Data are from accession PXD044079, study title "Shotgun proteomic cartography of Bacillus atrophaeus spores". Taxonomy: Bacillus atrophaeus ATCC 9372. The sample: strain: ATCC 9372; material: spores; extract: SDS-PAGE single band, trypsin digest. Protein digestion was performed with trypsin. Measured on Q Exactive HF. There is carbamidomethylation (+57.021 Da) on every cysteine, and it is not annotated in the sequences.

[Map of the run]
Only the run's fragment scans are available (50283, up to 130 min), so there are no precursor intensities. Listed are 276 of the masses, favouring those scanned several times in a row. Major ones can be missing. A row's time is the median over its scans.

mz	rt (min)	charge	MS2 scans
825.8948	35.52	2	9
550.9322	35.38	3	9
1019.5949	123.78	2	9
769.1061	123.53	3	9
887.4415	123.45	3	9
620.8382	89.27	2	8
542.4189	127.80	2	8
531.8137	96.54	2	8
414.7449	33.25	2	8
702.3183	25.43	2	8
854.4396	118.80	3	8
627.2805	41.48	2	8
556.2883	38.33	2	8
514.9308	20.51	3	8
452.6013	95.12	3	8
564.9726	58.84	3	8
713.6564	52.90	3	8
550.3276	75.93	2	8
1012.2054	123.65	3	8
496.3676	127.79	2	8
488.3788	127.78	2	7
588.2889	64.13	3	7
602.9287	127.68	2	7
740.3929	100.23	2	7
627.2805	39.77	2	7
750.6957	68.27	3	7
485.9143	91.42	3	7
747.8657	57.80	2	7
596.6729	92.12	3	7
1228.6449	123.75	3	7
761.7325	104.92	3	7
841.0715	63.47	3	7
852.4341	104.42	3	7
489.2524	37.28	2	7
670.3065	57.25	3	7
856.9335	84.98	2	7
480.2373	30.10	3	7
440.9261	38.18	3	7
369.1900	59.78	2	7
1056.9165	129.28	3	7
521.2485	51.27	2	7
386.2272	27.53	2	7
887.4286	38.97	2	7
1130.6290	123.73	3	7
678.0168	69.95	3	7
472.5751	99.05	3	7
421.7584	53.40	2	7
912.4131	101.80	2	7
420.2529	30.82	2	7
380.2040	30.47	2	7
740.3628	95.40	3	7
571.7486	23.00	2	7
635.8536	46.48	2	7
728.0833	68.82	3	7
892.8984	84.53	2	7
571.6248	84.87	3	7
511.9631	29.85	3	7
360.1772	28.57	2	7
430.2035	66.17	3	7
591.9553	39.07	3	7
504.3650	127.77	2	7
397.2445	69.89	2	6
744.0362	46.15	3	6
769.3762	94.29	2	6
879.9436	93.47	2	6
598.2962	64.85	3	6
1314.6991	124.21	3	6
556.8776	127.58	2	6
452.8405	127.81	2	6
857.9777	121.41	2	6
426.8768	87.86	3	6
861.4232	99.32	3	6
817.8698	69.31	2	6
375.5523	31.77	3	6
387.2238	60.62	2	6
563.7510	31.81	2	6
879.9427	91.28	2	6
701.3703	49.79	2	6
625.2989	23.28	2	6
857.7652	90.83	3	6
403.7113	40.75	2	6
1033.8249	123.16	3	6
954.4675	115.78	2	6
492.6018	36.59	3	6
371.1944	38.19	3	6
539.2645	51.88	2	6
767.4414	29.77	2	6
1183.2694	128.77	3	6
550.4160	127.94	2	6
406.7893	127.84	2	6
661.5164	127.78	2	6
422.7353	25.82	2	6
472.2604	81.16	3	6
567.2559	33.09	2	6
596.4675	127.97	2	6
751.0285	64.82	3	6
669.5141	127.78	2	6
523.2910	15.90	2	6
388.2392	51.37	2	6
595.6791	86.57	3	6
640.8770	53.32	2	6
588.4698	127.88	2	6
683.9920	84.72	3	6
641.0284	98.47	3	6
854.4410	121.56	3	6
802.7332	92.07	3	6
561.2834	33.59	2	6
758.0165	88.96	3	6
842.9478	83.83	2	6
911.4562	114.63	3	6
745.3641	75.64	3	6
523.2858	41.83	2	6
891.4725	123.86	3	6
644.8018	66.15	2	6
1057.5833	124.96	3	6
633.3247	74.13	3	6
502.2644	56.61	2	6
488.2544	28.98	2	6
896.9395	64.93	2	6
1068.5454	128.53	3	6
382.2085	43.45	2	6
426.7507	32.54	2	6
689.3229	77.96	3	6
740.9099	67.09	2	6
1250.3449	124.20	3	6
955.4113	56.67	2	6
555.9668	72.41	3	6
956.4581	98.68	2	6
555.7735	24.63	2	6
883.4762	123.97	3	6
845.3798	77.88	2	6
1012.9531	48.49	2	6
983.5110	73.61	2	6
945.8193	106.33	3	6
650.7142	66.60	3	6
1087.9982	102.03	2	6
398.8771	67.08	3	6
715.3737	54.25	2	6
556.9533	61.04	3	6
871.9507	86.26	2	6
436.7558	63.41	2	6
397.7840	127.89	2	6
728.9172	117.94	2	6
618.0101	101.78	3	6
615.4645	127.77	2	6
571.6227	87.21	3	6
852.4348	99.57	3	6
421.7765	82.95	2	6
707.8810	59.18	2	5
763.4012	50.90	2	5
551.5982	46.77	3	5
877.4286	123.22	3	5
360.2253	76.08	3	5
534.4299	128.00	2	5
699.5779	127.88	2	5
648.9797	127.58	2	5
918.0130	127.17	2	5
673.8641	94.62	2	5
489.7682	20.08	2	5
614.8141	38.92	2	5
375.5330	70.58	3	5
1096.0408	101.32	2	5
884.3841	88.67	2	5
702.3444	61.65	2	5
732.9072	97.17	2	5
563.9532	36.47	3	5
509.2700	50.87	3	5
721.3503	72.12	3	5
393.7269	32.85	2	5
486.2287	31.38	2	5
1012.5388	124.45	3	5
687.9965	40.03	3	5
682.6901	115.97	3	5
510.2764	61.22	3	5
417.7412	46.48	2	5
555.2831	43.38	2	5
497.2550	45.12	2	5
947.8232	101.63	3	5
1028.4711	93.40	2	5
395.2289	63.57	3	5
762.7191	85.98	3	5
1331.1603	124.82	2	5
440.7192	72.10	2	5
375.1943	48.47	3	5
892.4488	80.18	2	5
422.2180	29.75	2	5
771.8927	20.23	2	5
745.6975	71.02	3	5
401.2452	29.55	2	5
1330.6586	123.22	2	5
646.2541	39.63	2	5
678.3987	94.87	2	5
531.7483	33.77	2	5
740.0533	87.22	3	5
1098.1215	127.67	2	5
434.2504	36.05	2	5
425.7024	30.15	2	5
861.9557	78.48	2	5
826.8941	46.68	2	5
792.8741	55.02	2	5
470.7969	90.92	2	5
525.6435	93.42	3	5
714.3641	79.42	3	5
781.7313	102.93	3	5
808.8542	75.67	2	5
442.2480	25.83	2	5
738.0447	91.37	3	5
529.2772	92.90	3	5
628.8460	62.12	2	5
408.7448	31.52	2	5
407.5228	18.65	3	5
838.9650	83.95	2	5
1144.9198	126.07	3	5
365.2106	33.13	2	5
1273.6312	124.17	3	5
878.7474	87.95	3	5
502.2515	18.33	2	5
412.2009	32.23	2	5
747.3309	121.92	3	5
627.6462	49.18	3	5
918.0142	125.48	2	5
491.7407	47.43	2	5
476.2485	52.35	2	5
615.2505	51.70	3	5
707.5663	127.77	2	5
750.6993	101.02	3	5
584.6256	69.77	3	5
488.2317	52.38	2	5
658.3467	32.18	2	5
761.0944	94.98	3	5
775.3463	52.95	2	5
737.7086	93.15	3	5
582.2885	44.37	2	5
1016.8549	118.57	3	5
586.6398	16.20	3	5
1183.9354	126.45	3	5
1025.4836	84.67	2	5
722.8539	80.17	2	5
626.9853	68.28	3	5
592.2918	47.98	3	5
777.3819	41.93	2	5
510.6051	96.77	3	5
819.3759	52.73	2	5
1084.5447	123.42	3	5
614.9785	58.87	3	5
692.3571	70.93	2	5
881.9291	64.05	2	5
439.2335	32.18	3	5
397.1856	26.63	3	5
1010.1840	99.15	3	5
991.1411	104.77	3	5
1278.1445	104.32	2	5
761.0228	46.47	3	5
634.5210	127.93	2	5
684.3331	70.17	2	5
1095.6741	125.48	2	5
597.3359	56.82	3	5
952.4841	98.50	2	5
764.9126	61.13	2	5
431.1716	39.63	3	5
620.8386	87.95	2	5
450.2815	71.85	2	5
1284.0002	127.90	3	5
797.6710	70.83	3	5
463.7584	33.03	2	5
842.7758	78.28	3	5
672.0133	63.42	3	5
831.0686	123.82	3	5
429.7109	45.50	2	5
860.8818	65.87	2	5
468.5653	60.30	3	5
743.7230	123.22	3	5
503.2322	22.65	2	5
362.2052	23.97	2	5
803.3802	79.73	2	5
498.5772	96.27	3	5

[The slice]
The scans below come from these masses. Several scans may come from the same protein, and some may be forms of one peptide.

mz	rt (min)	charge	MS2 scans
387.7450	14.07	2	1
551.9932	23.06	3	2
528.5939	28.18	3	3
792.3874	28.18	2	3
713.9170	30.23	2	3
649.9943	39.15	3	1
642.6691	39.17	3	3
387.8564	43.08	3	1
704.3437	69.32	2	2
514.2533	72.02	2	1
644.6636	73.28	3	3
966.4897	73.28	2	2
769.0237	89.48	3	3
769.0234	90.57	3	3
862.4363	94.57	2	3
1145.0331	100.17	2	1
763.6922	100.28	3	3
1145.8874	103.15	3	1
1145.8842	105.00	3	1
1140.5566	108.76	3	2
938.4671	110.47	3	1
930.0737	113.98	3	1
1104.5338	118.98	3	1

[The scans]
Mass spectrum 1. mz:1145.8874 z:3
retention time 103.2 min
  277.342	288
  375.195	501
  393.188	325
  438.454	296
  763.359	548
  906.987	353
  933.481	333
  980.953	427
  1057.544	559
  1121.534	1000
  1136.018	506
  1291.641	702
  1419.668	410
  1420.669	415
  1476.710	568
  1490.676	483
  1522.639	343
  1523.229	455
Top hit: TPGHPEYGHTAGVDATTGPLGQGIGMAVGM[Oxidation]AIAER
Reliability: 60%
Explained peaks:
* 1121.53 = y_11
* 1291.64 = y_13
* 1476.71 = y_15
* 1057.54 = y_11-CH4SO
* 763.36 = y_7
* 375.20 = y_3
* 1490.68 = b_15
* 933.48 = y_9
* 393.19 = b_4

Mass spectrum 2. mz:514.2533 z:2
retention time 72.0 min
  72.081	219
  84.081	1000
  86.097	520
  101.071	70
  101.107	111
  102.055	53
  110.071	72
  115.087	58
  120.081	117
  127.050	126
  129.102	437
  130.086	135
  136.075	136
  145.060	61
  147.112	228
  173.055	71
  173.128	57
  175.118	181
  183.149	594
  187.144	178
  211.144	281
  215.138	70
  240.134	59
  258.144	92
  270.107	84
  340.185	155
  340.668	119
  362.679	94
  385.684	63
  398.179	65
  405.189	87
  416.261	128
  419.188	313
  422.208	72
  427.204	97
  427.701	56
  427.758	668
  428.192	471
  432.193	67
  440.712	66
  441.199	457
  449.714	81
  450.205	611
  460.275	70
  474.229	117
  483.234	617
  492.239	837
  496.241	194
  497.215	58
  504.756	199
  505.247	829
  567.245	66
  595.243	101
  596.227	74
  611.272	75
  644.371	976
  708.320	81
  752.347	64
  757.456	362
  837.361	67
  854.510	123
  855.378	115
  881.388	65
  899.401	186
Top hit: TLSIDAIEK plus a calcium ion in place of two protons (+37.947 Da), site not determined
Reliability: 55%
Explained peaks:
* 84.08 = imm. K-NH3
* 505.25 = precursor-H2O²⁺
* 86.10 = imm. L/I
* 129.10 = y_1-H2O
* 147.11 = y_1
* 187.14 = a_2
* 130.09 = y_1-NH3
* 101.11 = imm. K
* 595.24 = y_5-H2O
* 258.14 = y_2-H2O
* 708.32 = y_6-H2O
* 596.23 = y_5-NH3
* 215.14 = b_2
* 460.28 = y_4
* 398.18 = y_7-H2O²⁺
* 881.39 = b_8
* 752.35 = b_7
* 102.06 = imm. E

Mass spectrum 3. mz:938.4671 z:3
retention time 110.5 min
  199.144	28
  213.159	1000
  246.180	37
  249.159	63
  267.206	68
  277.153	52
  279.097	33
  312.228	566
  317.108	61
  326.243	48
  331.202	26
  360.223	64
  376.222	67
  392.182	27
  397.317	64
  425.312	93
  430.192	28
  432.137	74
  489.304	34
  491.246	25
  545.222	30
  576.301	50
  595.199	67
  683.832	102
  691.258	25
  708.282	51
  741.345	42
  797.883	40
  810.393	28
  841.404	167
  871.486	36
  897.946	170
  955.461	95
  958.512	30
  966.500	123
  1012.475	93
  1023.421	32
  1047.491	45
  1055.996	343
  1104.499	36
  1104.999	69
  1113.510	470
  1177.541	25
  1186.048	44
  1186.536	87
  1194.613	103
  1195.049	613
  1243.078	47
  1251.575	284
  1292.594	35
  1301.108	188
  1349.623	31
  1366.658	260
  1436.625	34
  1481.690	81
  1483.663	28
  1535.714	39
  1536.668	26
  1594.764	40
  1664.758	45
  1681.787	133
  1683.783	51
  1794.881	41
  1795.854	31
Top hit: LVVLYDSNDISLDGDLDRSFSENVK
Reliability: 99%
Explained peaks:
* 213.16 = b_2
* 1195.05 = y_21²⁺
* 312.23 = b_3
* 1113.51 = y_20²⁺
* 1056.00 = y_19²⁺
* 1251.58 = y_22²⁺
* 1366.66 = y_12
* 1301.11 = y_23²⁺
* 897.95 = y_16²⁺
* 841.40 = y_15²⁺
* 1681.79 = y_15
* 966.50 = y_8
* 1194.61 = y_10
* 683.83 = y_12²⁺
* 955.46 = y_17²⁺
* 1012.48 = y_18²⁺
* 425.31 = b_4
* 1186.54 = y_21-NH3²⁺
* 1481.69 = y_13
* 432.14 = int(DSND)
* 1105.00 = y_20-NH3²⁺
* 376.22 = int(VLY)
* 360.22 = y_3
* 397.32 = a_4
* 249.16 = int(LY-CO)
* 317.11 = int(DSN)
* 277.15 = int(LY)
* 576.30 = y_5
* 1243.08 = y_22-NH3²⁺
* 1047.49 = y_19-NH3²⁺
* 1664.76 = y_15-NH3
* 1186.05 = y_21-H2O²⁺
* 741.35 = y_13²⁺
* 1794.88 = y_16
* 797.88 = y_14²⁺
* 1594.76 = y_14
* 246.18 = y_2
* 1104.50 = y_20-H2O²⁺
* 279.10 = int(YD)
* 1349.62 = y_12-NH3
* 430.19 = int(SNDI)
* 810.39 = y_7
* 199.14 = int(VV)
* 392.18 = int(LYD)
* 491.25 = int(VLYD)

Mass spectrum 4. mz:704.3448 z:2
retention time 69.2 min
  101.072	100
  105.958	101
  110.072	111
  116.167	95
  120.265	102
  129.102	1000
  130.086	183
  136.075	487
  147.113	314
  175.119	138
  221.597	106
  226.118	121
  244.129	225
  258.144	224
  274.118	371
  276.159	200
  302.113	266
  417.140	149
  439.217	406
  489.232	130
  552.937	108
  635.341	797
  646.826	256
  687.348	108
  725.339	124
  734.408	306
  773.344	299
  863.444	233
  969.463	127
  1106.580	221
Top hit: DWDKEVPVYEK
Reliability: 99%
Explained peaks:
* 129.10 = y_1-H2O
* 635.34 = y_5
* 136.08 = imm. Y
* 439.22 = y_3
* 274.12 = a_2
* 147.11 = y_1
* 734.41 = y_6
* 773.34 = b_6
* 302.11 = b_2
* 646.83 = y_10²⁺
* 863.44 = y_7
* 244.13 = int(DK)
* 258.14 = y_2-H2O
* 1106.58 = y_9
* 276.16 = y_2
* 130.09 = y_1-NH3
* 417.14 = b_3
* 489.23 = int(PVYE)
* 969.46 = b_8

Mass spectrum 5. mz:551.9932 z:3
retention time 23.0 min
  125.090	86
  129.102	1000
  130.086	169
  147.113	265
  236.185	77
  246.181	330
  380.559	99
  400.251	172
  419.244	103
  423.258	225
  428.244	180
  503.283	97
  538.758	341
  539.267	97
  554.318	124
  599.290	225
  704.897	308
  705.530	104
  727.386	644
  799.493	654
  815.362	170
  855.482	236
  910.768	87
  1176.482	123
Top hit: ARQNEKKPTLIEVK
Reliability: 90%
Explained peaks:
* 129.10 = y_1-H2O
* 799.49 = y_7
* 727.39 = b_6
* 246.18 = y_2
* 704.90 = b_12²⁺
* 147.11 = y_1
* 855.48 = b_7
* 599.29 = b_5
* 428.24 = b_7²⁺
* 400.25 = y_7²⁺
* 130.09 = y_1-NH3
* 554.32 = int(PTLIE)

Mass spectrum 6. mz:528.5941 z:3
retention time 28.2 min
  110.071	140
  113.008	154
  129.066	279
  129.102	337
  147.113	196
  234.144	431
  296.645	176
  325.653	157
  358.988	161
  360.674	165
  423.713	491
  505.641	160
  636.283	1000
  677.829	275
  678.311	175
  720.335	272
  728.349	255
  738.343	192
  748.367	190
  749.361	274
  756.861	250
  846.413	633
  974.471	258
Top hit: AGTSGVHGAPLGSEESK
Reliability: 99%
Explained peaks:
* 636.28 = y_6
* 846.41 = y_8
* 423.71 = y_8²⁺
* 234.14 = y_2
* 129.10 = y_1-H2O
* 129.07 = b_2
* 677.83 = y_14²⁺
* 749.36 = y_7
* 720.34 = b_9-H2O
* 974.47 = y_10
* 728.35 = y_15²⁺
* 756.86 = y_16²⁺
* 147.11 = y_1
* 738.34 = b_9
* 748.37 = y_16-NH3²⁺
* 296.65 = b_7-H2O²⁺
* 360.67 = b_9-H2O²⁺
* 110.07 = imm. H

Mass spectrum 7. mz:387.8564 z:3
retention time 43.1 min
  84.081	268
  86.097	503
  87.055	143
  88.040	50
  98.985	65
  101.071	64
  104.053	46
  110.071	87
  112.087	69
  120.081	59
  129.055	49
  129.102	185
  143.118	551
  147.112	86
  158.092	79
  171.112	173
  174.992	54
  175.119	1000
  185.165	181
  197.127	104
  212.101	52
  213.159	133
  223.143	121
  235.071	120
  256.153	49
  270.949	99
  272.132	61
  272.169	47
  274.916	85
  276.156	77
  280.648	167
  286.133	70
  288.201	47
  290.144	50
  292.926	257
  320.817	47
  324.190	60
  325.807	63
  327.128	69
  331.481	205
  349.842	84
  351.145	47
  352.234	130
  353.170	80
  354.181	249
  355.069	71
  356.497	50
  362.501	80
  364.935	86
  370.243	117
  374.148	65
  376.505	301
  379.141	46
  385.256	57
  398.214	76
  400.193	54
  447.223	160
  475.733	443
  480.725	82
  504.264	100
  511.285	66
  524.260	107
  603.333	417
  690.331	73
Top hit: NPGWFNRDR
Reliability: 99%
Explained peaks:
* 175.12 = y_1
* 475.73 = y_7²⁺
* 354.18 = y_5²⁺
* 280.65 = y_4²⁺
* 447.22 = y_6²⁺
* 87.06 = a_1
* 524.26 = y_8²⁺
* 349.84 = y_8³⁺
* 158.09 = y_1-NH3
* 690.33 = y_5-NH3
* 112.09 = imm. R-NH3
* 272.13 = y_2-H2O
* 120.08 = imm. F
* 212.10 = b_2
* 88.04 = imm. D
* 290.14 = y_2

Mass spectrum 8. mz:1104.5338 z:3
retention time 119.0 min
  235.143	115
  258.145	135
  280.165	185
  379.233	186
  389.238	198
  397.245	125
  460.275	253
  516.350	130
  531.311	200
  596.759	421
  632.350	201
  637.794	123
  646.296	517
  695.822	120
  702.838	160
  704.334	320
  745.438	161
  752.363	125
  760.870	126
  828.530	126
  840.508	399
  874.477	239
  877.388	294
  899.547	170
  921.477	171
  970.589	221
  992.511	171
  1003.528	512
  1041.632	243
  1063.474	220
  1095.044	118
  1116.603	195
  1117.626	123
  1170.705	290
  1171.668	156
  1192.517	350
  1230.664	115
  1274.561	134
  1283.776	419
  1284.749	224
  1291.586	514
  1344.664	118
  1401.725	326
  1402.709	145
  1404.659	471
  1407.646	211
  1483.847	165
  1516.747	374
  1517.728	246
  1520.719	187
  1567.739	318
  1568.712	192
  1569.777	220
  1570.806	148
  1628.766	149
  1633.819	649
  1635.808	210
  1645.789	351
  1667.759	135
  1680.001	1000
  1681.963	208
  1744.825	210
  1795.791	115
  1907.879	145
Top hit: QRFEAMNWEVLYVEDGNNIEELTAALEK
Reliability: 99%
Explained peaks:
* 646.30 = b_10²⁺
* 1291.59 = b_10
* 1003.53 = y_9
* 1404.66 = b_11
* 596.76 = b_9²⁺
* 1516.75 = y_14
* 1645.79 = y_15
* 1192.52 = b_9
* 1401.73 = y_13
* 1567.74 = b_12
* 877.39 = b_7
* 460.28 = y_4
* 874.48 = y_8
* 1063.47 = b_8
* 1744.83 = y_16
* 632.35 = y_6
* 531.31 = y_5
* 389.24 = y_3
* 1116.60 = y_10
* 745.44 = y_7
* 702.84 = b_11²⁺
* 1628.77 = y_15-NH3
* 258.15 = y_2-H2O
* 1274.56 = b_10-NH3
* 637.79 = b_10-NH3²⁺
* 1230.66 = y_11

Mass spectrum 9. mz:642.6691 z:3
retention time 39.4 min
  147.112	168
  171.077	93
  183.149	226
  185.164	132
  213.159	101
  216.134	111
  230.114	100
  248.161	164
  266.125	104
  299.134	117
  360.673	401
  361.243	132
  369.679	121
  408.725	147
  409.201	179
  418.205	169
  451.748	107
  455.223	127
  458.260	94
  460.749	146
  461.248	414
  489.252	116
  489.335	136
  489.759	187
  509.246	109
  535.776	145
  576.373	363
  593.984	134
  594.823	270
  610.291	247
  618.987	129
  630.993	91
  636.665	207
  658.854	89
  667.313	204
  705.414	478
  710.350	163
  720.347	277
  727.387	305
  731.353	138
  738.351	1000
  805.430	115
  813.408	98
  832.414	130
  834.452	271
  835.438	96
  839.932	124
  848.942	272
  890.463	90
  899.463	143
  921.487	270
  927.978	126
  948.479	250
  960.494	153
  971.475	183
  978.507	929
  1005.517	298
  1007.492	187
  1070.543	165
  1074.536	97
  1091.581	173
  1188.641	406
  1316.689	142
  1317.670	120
Compared with scan 6, this peptide measures about 342.22 Da heavier. Recurring here: that scan's b_9 and y_1. Moved by the same mass, divided by the ion's charge: scan 6's y_2 to 576.37 (y_5 here), y_6 to 978.51 (y_9 here), y_7 to 1091.58 (y_10 here), y_8 to 1188.64 (y_11 here), y_8²⁺ to 594.82 (y_11²⁺ here).
Top hit: AGTSGVHGAPLGSEESKLTK
Reliability: 99%
Explained peaks:
* 738.35 = b_9
* 978.51 = y_9
* 705.41 = y_6
* 461.25 = y_8²⁺
* 1188.64 = y_11
* 360.67 = b_9-H2O²⁺
* 576.37 = y_5
* 727.39 = y_14²⁺
* 1005.52 = b_12
* 720.35 = b_9-H2O
* 848.94 = y_17²⁺
* 834.45 = y_7
* 921.49 = y_8
* 594.82 = y_11²⁺
* 948.48 = b_11
* 610.29 = b_7
* 636.67 = precursor-H2O³⁺
* 667.31 = b_8
* 489.76 = y_9²⁺
* 409.20 = b_10-H2O²⁺
* 1091.58 = y_10
* 418.21 = b_10²⁺
* 147.11 = y_1
* 248.16 = y_2
* 960.49 = y_9-H2O
* 408.73 = y_7-H2O²⁺
* 899.46 = y_18²⁺
* 1316.69 = y_13
* 489.34 = y_4
* 361.24 = y_3
* 618.99 = y_19³⁺
* 455.22 = b_6-H2O
* 927.98 = y_19²⁺
* 839.93 = b_18²⁺
* 369.68 = b_9²⁺
* 299.13 = b_4-H2O
* 805.43 = y_16²⁺
* 216.13 = int(SK)
* 266.13 = int(HGA)
* 230.11 = b_3
* 1074.54 = b_13-H2O
* 458.26 = int(ESKL)
* 658.85 = y_13²⁺

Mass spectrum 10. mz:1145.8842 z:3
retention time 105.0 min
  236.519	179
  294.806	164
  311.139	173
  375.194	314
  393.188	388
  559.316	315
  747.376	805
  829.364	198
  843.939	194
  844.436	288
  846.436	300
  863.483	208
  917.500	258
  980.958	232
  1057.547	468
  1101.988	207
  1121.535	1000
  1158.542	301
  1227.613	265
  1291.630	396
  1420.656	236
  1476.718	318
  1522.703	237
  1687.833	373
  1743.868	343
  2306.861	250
Top hit: TPGHPEYGHTAGVDATTGPLGQGIGM[Oxidation]AVGMAIAER
Reliability: 90%
Explained peaks:
* 1121.54 = y_11
* 747.38 = y_7
* 1291.63 = y_13
* 393.19 = b_4
* 1743.87 = y_18
* 1476.72 = y_15
* 559.32 = y_5
* 375.19 = y_3
* 846.44 = y_8
* 844.44 = y_17²⁺ iso1
* 917.50 = y_9
* 1522.70 = b_32-NH3²⁺
* 843.94 = y_17²⁺

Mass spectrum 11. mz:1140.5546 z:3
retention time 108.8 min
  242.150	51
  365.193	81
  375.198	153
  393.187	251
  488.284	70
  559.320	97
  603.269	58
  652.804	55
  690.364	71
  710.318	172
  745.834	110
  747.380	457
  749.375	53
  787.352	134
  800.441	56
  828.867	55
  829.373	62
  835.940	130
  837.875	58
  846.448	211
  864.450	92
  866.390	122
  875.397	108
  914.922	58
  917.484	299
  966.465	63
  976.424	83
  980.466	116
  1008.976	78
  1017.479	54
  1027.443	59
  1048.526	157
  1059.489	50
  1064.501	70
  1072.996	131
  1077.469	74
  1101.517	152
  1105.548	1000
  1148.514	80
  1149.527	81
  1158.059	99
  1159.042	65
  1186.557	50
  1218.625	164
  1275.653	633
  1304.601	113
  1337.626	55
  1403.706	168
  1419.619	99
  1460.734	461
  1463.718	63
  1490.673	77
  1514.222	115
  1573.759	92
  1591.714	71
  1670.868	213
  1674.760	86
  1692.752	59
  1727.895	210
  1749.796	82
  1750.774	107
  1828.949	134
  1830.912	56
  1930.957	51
Against scan 10, the neutral mass is about 15.99 Da lighter. Recurring here: scan 10's b_4, y_3, y_5, y_7, y_8 and y_9. Shifted by that mass, divided by the ion's charge: scan 10's y_11 to 1105.55, y_13 to 1275.65, y_15 to 1460.73, y_17²⁺ to 835.94, y_18 to 1727.90.
Top hit: TPGHPEYGHTAGVDATTGPLGQGIGMAVGMAIAER
Reliability: 99%
Explained peaks:
* 1105.55 = y_11
* 1275.65 = y_13
* 1460.73 = y_15
* 747.38 = y_7
* 917.48 = y_9
* 393.19 = b_4
* 1670.87 = y_17
* 846.45 = y_8
* 1727.90 = y_18
* 710.32 = b_14²⁺
* 1403.71 = y_14
* 1218.63 = y_12
* 1048.53 = y_10
* 375.20 = y_3
* 1101.52 = b_23²⁺
* 1828.95 = y_19
* 787.35 = b_16-H2O²⁺
* 1073.00 = b_22²⁺
* 835.94 = y_17²⁺
* 866.39 = b_18-H2O²⁺
* 980.47 = b_20²⁺
* 1514.22 = y_31²⁺
* 1304.60 = b_13
* 745.83 = b_15²⁺
* 875.40 = b_18²⁺
* 1158.06 = b_24²⁺
* 1419.62 = b_14
* 559.32 = y_5
* 864.45 = y_18²⁺
* 1573.76 = y_32-H2O²⁺
* 1674.76 = b_17-H2O
* 976.42 = b_9
* 1749.80 = b_18
* 365.19 = y_7-H2O²⁺
* 1149.53 = b_24-NH3²⁺
* 1148.51 = b_11
* 1008.98 = b_21²⁺
* 1490.67 = b_15
* 1077.47 = b_10
* 690.36 = y_6
* 1591.71 = b_16
* 488.28 = y_4
* 1064.50 = b_22-NH3²⁺
* 1692.75 = b_17
* 603.27 = b_12²⁺
* 837.88 = b_17-H2O²⁺
* 914.92 = b_19-H2O²⁺
* 652.80 = b_13²⁺
* 1186.56 = b_25²⁺

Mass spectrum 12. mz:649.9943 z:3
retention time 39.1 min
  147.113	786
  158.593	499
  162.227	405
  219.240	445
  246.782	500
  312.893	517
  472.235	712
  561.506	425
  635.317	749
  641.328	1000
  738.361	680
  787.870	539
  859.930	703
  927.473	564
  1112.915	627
Top hit: AGTSGVHGAPLGSEESKLTK, carrying a sodium ion in place of a proton (+21.982 Da) at an undetermined site
Reliability: 40%
Explained peaks:
* 641.33 = y_12²⁺
* 147.11 = y_1
* 472.24 = y_8²⁺
* 859.93 = y_17²⁺
* 738.36 = b_9

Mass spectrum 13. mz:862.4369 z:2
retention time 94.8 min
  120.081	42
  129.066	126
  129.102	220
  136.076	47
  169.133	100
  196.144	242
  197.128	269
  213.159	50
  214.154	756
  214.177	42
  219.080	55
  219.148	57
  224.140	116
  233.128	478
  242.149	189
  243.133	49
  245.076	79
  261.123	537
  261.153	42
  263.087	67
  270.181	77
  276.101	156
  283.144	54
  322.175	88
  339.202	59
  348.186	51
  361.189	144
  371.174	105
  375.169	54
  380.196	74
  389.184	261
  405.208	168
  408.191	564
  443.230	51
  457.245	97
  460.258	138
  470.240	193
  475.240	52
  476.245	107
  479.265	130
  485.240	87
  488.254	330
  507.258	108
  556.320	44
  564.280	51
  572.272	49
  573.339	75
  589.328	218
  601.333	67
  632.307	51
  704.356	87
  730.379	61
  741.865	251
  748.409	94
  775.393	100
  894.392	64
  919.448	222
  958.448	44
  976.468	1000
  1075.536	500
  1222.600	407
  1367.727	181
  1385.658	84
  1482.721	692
Top hit: QIPYFVGGSADLAGSNK
Reliability: 99%
Explained peaks:
* 976.47 = y_11
* 214.15 = a_2
* 1482.72 = y_15
* 408.19 = int(PYF)
* 261.12 = int(PY)
* 1075.54 = y_12
* 233.13 = int(PY-CO)
* 1222.60 = y_13
* 741.87 = y_15²⁺
* 919.45 = y_10
* 129.10 = y_1-H2O
* 589.33 = y_6
* 242.15 = b_2
* 405.21 = y_4
* 361.19 = int(FVGG)
* 129.07 = int(AG)
* 224.14 = b_2-H2O
* 507.26 = int(PYFV)
* 476.25 = y_5
* 775.39 = y_8
* 322.18 = b_3-NH3
* 704.36 = y_7
* 485.24 = b_4-NH3
* 1385.66 = y_14
* 339.20 = b_3
* 632.31 = b_5-NH3
* 564.28 = int(PYFVG)
* 348.19 = y_3
* 136.08 = imm. Y
* 958.45 = y_11-H2O
* 261.15 = y_2
* 120.08 = imm. F

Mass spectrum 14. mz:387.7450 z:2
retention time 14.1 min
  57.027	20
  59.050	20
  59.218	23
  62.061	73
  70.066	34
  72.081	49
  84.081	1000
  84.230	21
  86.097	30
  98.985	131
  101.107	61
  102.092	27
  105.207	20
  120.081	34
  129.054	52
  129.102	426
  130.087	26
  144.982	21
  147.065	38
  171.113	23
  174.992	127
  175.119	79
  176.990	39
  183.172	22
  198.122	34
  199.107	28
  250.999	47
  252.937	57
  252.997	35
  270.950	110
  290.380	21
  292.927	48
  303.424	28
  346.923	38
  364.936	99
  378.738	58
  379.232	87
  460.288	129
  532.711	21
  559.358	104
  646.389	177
Top hit: KSVATIR
Reliability: 99%
Explained peaks:
* 84.08 = imm. K-NH3
* 646.39 = y_6
* 460.29 = y_4
* 559.36 = y_5
* 379.23 = precursor-NH3²⁺
* 175.12 = y_1
* 101.11 = a_1
* 378.74 = precursor-H2O²⁺
* 72.08 = imm. V
* 198.12 = b_2-H2O
* 86.10 = imm. L/I
* 199.11 = b_2-NH3

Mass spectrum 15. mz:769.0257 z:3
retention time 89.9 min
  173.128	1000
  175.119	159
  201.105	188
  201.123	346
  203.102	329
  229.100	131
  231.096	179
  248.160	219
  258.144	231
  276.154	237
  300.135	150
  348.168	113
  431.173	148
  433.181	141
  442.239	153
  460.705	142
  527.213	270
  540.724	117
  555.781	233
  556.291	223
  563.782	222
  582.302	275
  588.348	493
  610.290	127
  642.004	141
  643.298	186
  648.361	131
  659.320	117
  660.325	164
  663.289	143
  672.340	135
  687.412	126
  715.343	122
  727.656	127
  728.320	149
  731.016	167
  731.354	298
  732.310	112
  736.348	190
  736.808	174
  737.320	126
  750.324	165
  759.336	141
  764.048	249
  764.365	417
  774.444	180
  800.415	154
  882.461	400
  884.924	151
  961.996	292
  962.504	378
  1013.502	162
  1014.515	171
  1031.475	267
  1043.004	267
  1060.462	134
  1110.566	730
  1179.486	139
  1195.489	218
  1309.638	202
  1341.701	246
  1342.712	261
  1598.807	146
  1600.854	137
Top hit: ANSGHPGM[Oxidation]PMGAAPMAYTLWTK
Reliability: 70%
Alternatives: ANSGHPGMPM[Oxidation]GAAPMAYTLWTK [15%]
Explained peaks (first sequence):
* 1110.57 = y_9
* 882.46 = y_7
* 582.30 = y_10-H2O²⁺
* 527.21 = b_11²⁺
* 555.78 = y_9²⁺
* 248.16 = y_2
* 1195.49 = b_13
* 1309.64 = y_12
* 1013.50 = y_8
* 300.14 = int(APM)
* 433.18 = b_9²⁺
* 1060.46 = y_20²⁺
* 648.36 = y_5

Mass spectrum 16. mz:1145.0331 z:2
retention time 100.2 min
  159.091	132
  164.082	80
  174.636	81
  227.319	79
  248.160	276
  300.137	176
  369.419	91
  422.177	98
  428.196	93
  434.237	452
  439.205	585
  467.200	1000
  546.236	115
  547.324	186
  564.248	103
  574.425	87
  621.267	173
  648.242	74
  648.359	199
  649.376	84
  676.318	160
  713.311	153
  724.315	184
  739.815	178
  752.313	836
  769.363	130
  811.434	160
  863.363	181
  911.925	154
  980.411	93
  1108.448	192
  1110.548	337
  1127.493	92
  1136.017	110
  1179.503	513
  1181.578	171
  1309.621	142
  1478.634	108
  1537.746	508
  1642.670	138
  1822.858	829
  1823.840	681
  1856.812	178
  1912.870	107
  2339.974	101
Top hit: ANSGHPGMPMGAAPMAYTLWTK
Reliability: 99%
Explained peaks:
* 467.20 = b_5
* 752.31 = b_8
* 1822.86 = y_17
* 439.21 = a_5
* 1179.50 = b_13
* 1537.75 = y_14
* 434.24 = y_3
* 1110.55 = y_9
* 248.16 = y_2
* 648.36 = y_5
* 1108.45 = b_12
* 547.32 = y_4
* 724.32 = a_8
* 863.36 = b_18-NH3²⁺
* 739.82 = b_16²⁺
* 300.14 = int(APM)
* 621.27 = b_7
* 1181.58 = y_10
* 811.43 = y_6
* 911.93 = y_17²⁺
* 159.09 = imm. W
* 769.36 = y_14²⁺
* 546.24 = b_6-H2O
* 1136.02 = precursor-H2O²⁺
* 1478.63 = b_16
* 564.25 = b_6
* 980.41 = b_10
* 428.20 = int(PMGAA)

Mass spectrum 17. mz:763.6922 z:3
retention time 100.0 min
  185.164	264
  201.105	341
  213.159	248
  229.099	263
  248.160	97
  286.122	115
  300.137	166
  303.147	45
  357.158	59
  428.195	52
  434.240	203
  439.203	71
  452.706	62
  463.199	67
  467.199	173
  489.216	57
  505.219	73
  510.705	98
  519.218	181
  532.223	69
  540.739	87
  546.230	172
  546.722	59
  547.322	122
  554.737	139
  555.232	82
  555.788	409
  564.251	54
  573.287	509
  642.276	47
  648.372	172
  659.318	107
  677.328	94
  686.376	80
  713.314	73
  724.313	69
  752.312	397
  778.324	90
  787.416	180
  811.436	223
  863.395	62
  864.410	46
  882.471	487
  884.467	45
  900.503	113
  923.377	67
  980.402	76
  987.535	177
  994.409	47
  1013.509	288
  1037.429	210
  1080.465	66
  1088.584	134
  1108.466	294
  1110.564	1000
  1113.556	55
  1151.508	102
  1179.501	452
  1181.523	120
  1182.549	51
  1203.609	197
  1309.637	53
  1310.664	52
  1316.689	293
Same neutral mass as scan 16, at another charge and at about the same time. The peaks in common include scan 16's b_12, b_13, y_2, y_3, y_4, y_5, y_6 and y_9.
Top hit: ANSGHPGMPMGAAPMAYTLWTK
Reliability: 99%
Explained peaks:
* 1110.56 = y_9
* 882.47 = y_7
* 1179.50 = b_13
* 555.79 = y_9²⁺
* 752.31 = b_8
* 201.11 = int(MP-CO)
* 1108.47 = b_12
* 1013.51 = y_8
* 229.10 = int(MP)
* 811.44 = y_6
* 1037.43 = b_11
* 434.24 = y_3
* 519.22 = b_11²⁺
* 467.20 = b_5
* 648.37 = y_5
* 300.14 = int(APM)
* 554.74 = b_12²⁺
* 547.32 = y_4
* 286.12 = int(PGM)
* 1151.51 = a_13
* 510.71 = b_11-NH3²⁺
* 248.16 = y_2
* 677.33 = int(PMAYTL)
* 980.40 = b_10
* 439.20 = a_5
* 463.20 = int(PMAY)
* 1080.47 = a_12
* 357.16 = int(PMGA)
* 564.25 = b_6
* 428.20 = int(PMGAA)

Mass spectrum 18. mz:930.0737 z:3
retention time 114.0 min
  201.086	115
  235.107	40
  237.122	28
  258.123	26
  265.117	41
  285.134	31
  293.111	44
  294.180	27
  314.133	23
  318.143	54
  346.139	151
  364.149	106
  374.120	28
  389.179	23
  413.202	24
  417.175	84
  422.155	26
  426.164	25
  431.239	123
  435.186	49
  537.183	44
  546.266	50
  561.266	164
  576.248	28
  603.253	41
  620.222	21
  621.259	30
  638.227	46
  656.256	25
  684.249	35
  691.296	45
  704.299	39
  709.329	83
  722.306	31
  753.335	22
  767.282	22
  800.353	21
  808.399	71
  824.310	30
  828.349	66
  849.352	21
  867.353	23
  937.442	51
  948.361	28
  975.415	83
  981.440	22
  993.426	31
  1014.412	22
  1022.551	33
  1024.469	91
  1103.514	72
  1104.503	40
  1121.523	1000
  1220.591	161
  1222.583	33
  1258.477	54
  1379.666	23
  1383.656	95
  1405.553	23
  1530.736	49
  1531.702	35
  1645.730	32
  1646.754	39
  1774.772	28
Top hit: EAYAWTYEEDFYVPSEVYDHFK
Reliability: 99%
Explained peaks:
* 1121.52 = y_9
* 561.27 = y_9²⁺
* 1220.59 = y_10
* 346.14 = b_3-H2O
* 431.24 = y_3
* 201.09 = b_2
* 364.15 = b_3
* 1383.66 = y_11
* 1024.47 = y_8
* 417.18 = b_4-H2O
* 709.33 = y_5
* 1103.51 = y_9-H2O
* 808.40 = y_6
* 1258.48 = b_10
* 937.44 = y_7
* 546.27 = y_4
* 1530.74 = y_12
* 435.19 = b_4
* 691.30 = int(PSEVYD)
* 537.18 = int(YEED)
* 293.11 = int(YE)
* 603.25 = b_5-H2O
* 265.12 = int(TY)
* 235.11 = int(AY)
* 1104.50 = y_9-NH3
* 704.30 = b_6-H2O
* 1645.73 = y_13
* 285.13 = int(HF)
* 722.31 = b_6
* 621.26 = b_5
* 374.12 = int(EED)
* 237.12 = int(TY-CO)
* 1774.77 = y_14
* 294.18 = y_2
* 258.12 = int(AW)
* 422.16 = int(YEE)
* 426.16 = int(DFY)
* 413.20 = int(VPSE)
* 1405.55 = b_11
* 314.13 = int(PSE)
* 1014.41 = b_8

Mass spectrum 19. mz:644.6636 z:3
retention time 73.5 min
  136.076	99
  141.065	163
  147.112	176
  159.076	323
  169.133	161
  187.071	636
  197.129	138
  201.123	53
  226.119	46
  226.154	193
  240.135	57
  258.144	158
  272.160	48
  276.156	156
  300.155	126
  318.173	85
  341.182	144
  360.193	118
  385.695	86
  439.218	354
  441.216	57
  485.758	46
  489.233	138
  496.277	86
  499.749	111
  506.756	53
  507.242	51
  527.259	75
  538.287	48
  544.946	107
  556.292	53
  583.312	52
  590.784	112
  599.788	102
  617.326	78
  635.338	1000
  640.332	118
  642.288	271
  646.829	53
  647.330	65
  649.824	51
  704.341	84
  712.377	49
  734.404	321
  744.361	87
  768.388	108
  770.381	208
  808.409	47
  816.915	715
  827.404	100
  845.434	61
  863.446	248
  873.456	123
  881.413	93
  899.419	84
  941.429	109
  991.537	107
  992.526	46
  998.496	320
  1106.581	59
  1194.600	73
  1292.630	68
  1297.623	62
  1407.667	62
Compared with scan 4, the neutral mass is about 524.29 Da heavier. Recurring here: scan 4's y_1, y_2, y_3, y_5, y_6, y_7, y_9 and y_10²⁺. Moved by the same mass: scan 4's b_3 to 941.43 (b_8 here), b_6 to 1297.62 (b_11 here).
Top hit: GELPKDWDKEVPVYEK
Reliability: 99%
Explained peaks:
* 635.34 = y_5
* 816.92 = y_13²⁺
* 187.07 = b_2
* 439.22 = y_3
* 159.08 = a_2
* 734.40 = y_6
* 642.29 = int(PKDWD)
* 863.45 = y_7
* 770.38 = int(PKDWDK)
* 226.15 = int(PK)
* 147.11 = y_1
* 169.13 = int(VP-CO)
* 258.14 = y_2-H2O
* 276.16 = y_2
* 341.18 = int(PKD)
* 489.23 = int(PVYE)
* 197.13 = int(VP)
* 300.16 = b_3
* 873.46 = y_14²⁺
* 640.33 = b_6
* 360.19 = int(PVY)
* 590.78 = b_10-H2O²⁺
* 941.43 = b_8
* 768.39 = y_12²⁺
* 991.54 = y_8
* 544.95 = y_13³⁺
* 599.79 = b_10²⁺
* 136.08 = imm. Y
* 496.28 = y_8²⁺
* 318.17 = y_5²⁺
* 704.34 = y_11²⁺
* 617.33 = y_5-H2O
* 527.26 = int(PKDW)
* 1292.63 = y_10
* 647.33 = y_10²⁺ iso1
* 1297.62 = b_11
* 1407.67 = y_11
* 845.43 = y_7-H2O
* 1106.58 = y_9
* 646.83 = y_10²⁺
* 538.29 = y_4
* 272.16 = a_3

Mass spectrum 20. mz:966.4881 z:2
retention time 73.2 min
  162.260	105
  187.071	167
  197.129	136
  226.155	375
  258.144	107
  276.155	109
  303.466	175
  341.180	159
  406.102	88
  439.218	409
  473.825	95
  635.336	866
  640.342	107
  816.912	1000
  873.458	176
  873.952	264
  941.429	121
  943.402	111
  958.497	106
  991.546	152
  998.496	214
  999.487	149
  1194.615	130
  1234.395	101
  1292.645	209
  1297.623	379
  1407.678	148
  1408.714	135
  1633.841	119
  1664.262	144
The same neutral mass as scan 19, at another charge and at about the same time. Shared peaks include scan 19's y_2, y_3, y_5, y_8, y_10, y_11, y_13²⁺ and y_14²⁺.
Top hit: GELPKDWDKEVPVYEK
Reliability: 99%
Explained peaks:
* 816.91 = y_13²⁺
* 635.34 = y_5
* 439.22 = y_3
* 1297.62 = b_11
* 226.16 = int(PK)
* 1292.65 = y_10
* 873.46 = y_14²⁺
* 187.07 = b_2
* 341.18 = int(PKD)
* 991.55 = y_8
* 1407.68 = y_11
* 197.13 = int(VP)
* 941.43 = b_8
* 276.16 = y_2
* 258.14 = y_2-H2O

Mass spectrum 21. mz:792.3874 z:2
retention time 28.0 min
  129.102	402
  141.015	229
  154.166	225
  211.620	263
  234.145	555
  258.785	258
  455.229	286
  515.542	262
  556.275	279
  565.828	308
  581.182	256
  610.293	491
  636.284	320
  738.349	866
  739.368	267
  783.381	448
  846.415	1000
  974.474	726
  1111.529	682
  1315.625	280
The same neutral mass as scan 6, in a different charge state and at about the same time. Recurring here: that scan's b_9, y_2, y_6, y_8 and y_10.
Top hit: AGTSGVHGAPLGSEESK
Reliability: 90%
Explained peaks:
* 846.42 = y_8
* 738.35 = b_9
* 974.47 = y_10
* 1111.53 = y_11
* 234.15 = y_2
* 610.29 = b_7
* 783.38 = precursor-H2O²⁺
* 129.10 = y_1-H2O
* 636.28 = y_6
* 455.23 = b_6-H2O
* 556.28 = y_11²⁺

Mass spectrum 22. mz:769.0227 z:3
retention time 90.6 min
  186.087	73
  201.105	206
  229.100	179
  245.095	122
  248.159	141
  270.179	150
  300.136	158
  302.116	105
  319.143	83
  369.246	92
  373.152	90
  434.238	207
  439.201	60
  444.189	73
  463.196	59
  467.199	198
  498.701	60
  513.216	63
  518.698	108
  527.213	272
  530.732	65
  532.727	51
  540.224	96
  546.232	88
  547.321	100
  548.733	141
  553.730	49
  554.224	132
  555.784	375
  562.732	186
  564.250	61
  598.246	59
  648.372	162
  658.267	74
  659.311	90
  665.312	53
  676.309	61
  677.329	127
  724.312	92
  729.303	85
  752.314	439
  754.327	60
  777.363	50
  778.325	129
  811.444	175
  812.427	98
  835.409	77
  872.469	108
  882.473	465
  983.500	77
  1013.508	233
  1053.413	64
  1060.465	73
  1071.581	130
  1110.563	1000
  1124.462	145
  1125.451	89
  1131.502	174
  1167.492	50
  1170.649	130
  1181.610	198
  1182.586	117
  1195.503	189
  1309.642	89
Relative to scan 17, this peptide measures about 15.99 Da heavier. Shared peaks include that scan's y_3, y_4, y_5, y_6, y_7, y_8, y_9 and y_9²⁺. Moved by the same mass, divided by the ion's charge: scan 17's b_11 to 1053.41, b_11²⁺ to 527.21, b_12 to 1124.46, b_12²⁺ to 562.73, b_13 to 1195.50.
Top hit: ANSGHPGMPM[Oxidation]GAAPMAYTLWTK
Reliability: 99%
Explained peaks:
* 1110.56 = y_9
* 882.47 = y_7
* 752.31 = b_8
* 555.78 = y_9²⁺
* 527.21 = b_11²⁺
* 1013.51 = y_8
* 434.24 = y_3
* 201.11 = int(MP-CO)
* 1181.61 = y_10
* 467.20 = b_5
* 1195.50 = b_13
* 562.73 = b_12²⁺
* 229.10 = int(MP)
* 811.44 = y_6
* 1131.50 = b_13-CH4SO
* 648.37 = y_5
* 300.14 = int(APM)
* 1124.46 = b_12
* 248.16 = y_2
* 554.22 = b_12-NH3²⁺
* 677.33 = int(PMAYTL)
* 245.10 = int(PM[Oxidation])
* 518.70 = b_11-NH3²⁺
* 302.12 = int(PM[Oxidation]G)
* 547.32 = y_4
* 724.31 = a_8
* 373.15 = int(PM[Oxidation]GA)
* 1309.64 = y_12
* 546.23 = b_6-H2O
* 186.09 = b_2
* 1060.47 = b_12-CH4SO
* 444.19 = int(PM[Oxidation]GAA)
* 1053.41 = b_11
* 564.25 = b_6
* 439.20 = a_5
* 498.70 = b_10²⁺
* 598.25 = b_13²⁺
* 1167.49 = a_13
* 777.36 = y_14²⁺
* 553.73 = b_12-H2O²⁺

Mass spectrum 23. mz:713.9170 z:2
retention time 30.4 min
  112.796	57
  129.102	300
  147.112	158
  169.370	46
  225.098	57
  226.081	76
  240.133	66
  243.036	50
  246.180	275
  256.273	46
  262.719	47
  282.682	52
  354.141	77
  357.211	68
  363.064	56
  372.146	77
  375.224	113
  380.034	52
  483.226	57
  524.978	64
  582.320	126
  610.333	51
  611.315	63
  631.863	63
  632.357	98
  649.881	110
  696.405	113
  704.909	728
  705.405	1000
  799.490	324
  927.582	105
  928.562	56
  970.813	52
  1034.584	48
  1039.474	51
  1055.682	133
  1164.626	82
Compared with scan 5, the neutral mass is about 227.14 Da lighter. The peaks in common include that scan's y_1, y_2 and y_7. Shifted by that mass: scan 5's b_5 to 372.15 (b_3 here).
Top hit: QNEKKPTLIEVK
Reliability: 99%
Explained peaks:
* 705.41 = precursor-NH3²⁺
* 704.91 = precursor-H2O²⁺
* 799.49 = y_7
* 129.10 = y_1-H2O
* 246.18 = y_2
* 147.11 = y_1
* 1055.68 = y_9
* 582.32 = b_10-H2O²⁺
* 375.22 = y_3
* 649.88 = y_11²⁺
* 927.58 = y_8
* 632.36 = b_11-NH3²⁺
* 1164.63 = b_10-NH3
* 372.15 = b_3
* 354.14 = b_3-H2O
* 226.08 = b_2-NH3
* 357.21 = y_3-H2O
* 611.32 = b_5-NH3
* 631.86 = b_11-H2O²⁺
* 483.23 = b_4-NH3
* 225.10 = b_2-H2O
* 610.33 = b_5-H2O
* 1034.58 = b_9-H2O

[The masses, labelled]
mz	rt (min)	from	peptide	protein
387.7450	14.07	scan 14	KSVATIR	Transketolase (A0ABM5LWU4)
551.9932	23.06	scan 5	ARQNEKKPTLIEVK	Transketolase (A0ABM5LWU4)
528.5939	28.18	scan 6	AGTSGVHGAPLGSEESK	Transketolase (A0ABM5LWU4)
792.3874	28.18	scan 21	AGTSGVHGAPLGSEESK	Transketolase (A0ABM5LWU4)
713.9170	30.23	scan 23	QNEKKPTLIEVK	Transketolase (A0ABM5LWU4)
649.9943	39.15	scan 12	AGTSGVHGAPLGSEESKLTK, carrying a sodium ion in place of a proton (+21.982 Da) at an undetermined site (only a guess)	Transketolase (A0ABM5LWU4), if the peptide is right
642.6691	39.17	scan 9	AGTSGVHGAPLGSEESKLTK	Transketolase (A0ABM5LWU4)
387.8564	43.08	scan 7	NPGWFNRDR	Transketolase (A0ABM5LWU4)
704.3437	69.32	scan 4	DWDKEVPVYEK	Transketolase (A0ABM5LWU4)
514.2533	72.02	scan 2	TLSIDAIEK with a calcium ion in place of two protons (+37.947 Da); the site is not settled (uncertain)	Transketolase (A0ABM5LWU4), if the peptide is right
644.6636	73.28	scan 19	GELPKDWDKEVPVYEK	Transketolase (A0ABM5LWU4)
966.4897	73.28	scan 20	GELPKDWDKEVPVYEK	Transketolase (A0ABM5LWU4)
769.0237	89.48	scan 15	ANSGHPGM[Oxidation]PMGAAPMAYTLWTK (site uncertain)	Transketolase (A0ABM5LWU4)
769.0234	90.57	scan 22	ANSGHPGMPM[Oxidation]GAAPMAYTLWTK	Transketolase (A0ABM5LWU4)
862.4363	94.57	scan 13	QIPYFVGGSADLAGSNK	Transketolase (A0ABM5LWU4)
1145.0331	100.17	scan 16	ANSGHPGMPMGAAPMAYTLWTK	Transketolase (A0ABM5LWU4)
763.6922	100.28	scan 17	ANSGHPGMPMGAAPMAYTLWTK	Transketolase (A0ABM5LWU4)
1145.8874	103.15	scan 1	TPGHPEYGHTAGVDATTGPLGQGIGMAVGM[Oxidation]AIAER (uncertain)	Transketolase (A0ABM5LWU4), if the peptide is right
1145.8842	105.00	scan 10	TPGHPEYGHTAGVDATTGPLGQGIGM[Oxidation]AVGMAIAER	Transketolase (A0ABM5LWU4)
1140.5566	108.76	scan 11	TPGHPEYGHTAGVDATTGPLGQGIGMAVGMAIAER	Transketolase (A0ABM5LWU4)
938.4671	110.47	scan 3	LVVLYDSNDISLDGDLDRSFSENVK	Transketolase (A0ABM5LWU4)
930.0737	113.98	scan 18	EAYAWTYEEDFYVPSEVYDHFK	Transketolase (A0ABM5LWU4)
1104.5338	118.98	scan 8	QRFEAMNWEVLYVEDGNNIEELTAALEK	Transketolase (A0ABM5LWU4)

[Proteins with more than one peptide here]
- Scans 3, 4, 5, 6, 7, 8, 9, 10, 11, 13, 14, 15, 16, 17, 18, 19, 20, 21, 22 and 23: 14 peptides of Transketolase (BATR1942_06975, A0ABM5LWU4). These scans cover residues 7-13, 23-44, 52-60, 98-132, 179-245, 256-297, 335-350 and 370-386 of its 667 residues. Scans 1, 2 and 12 may belong here too.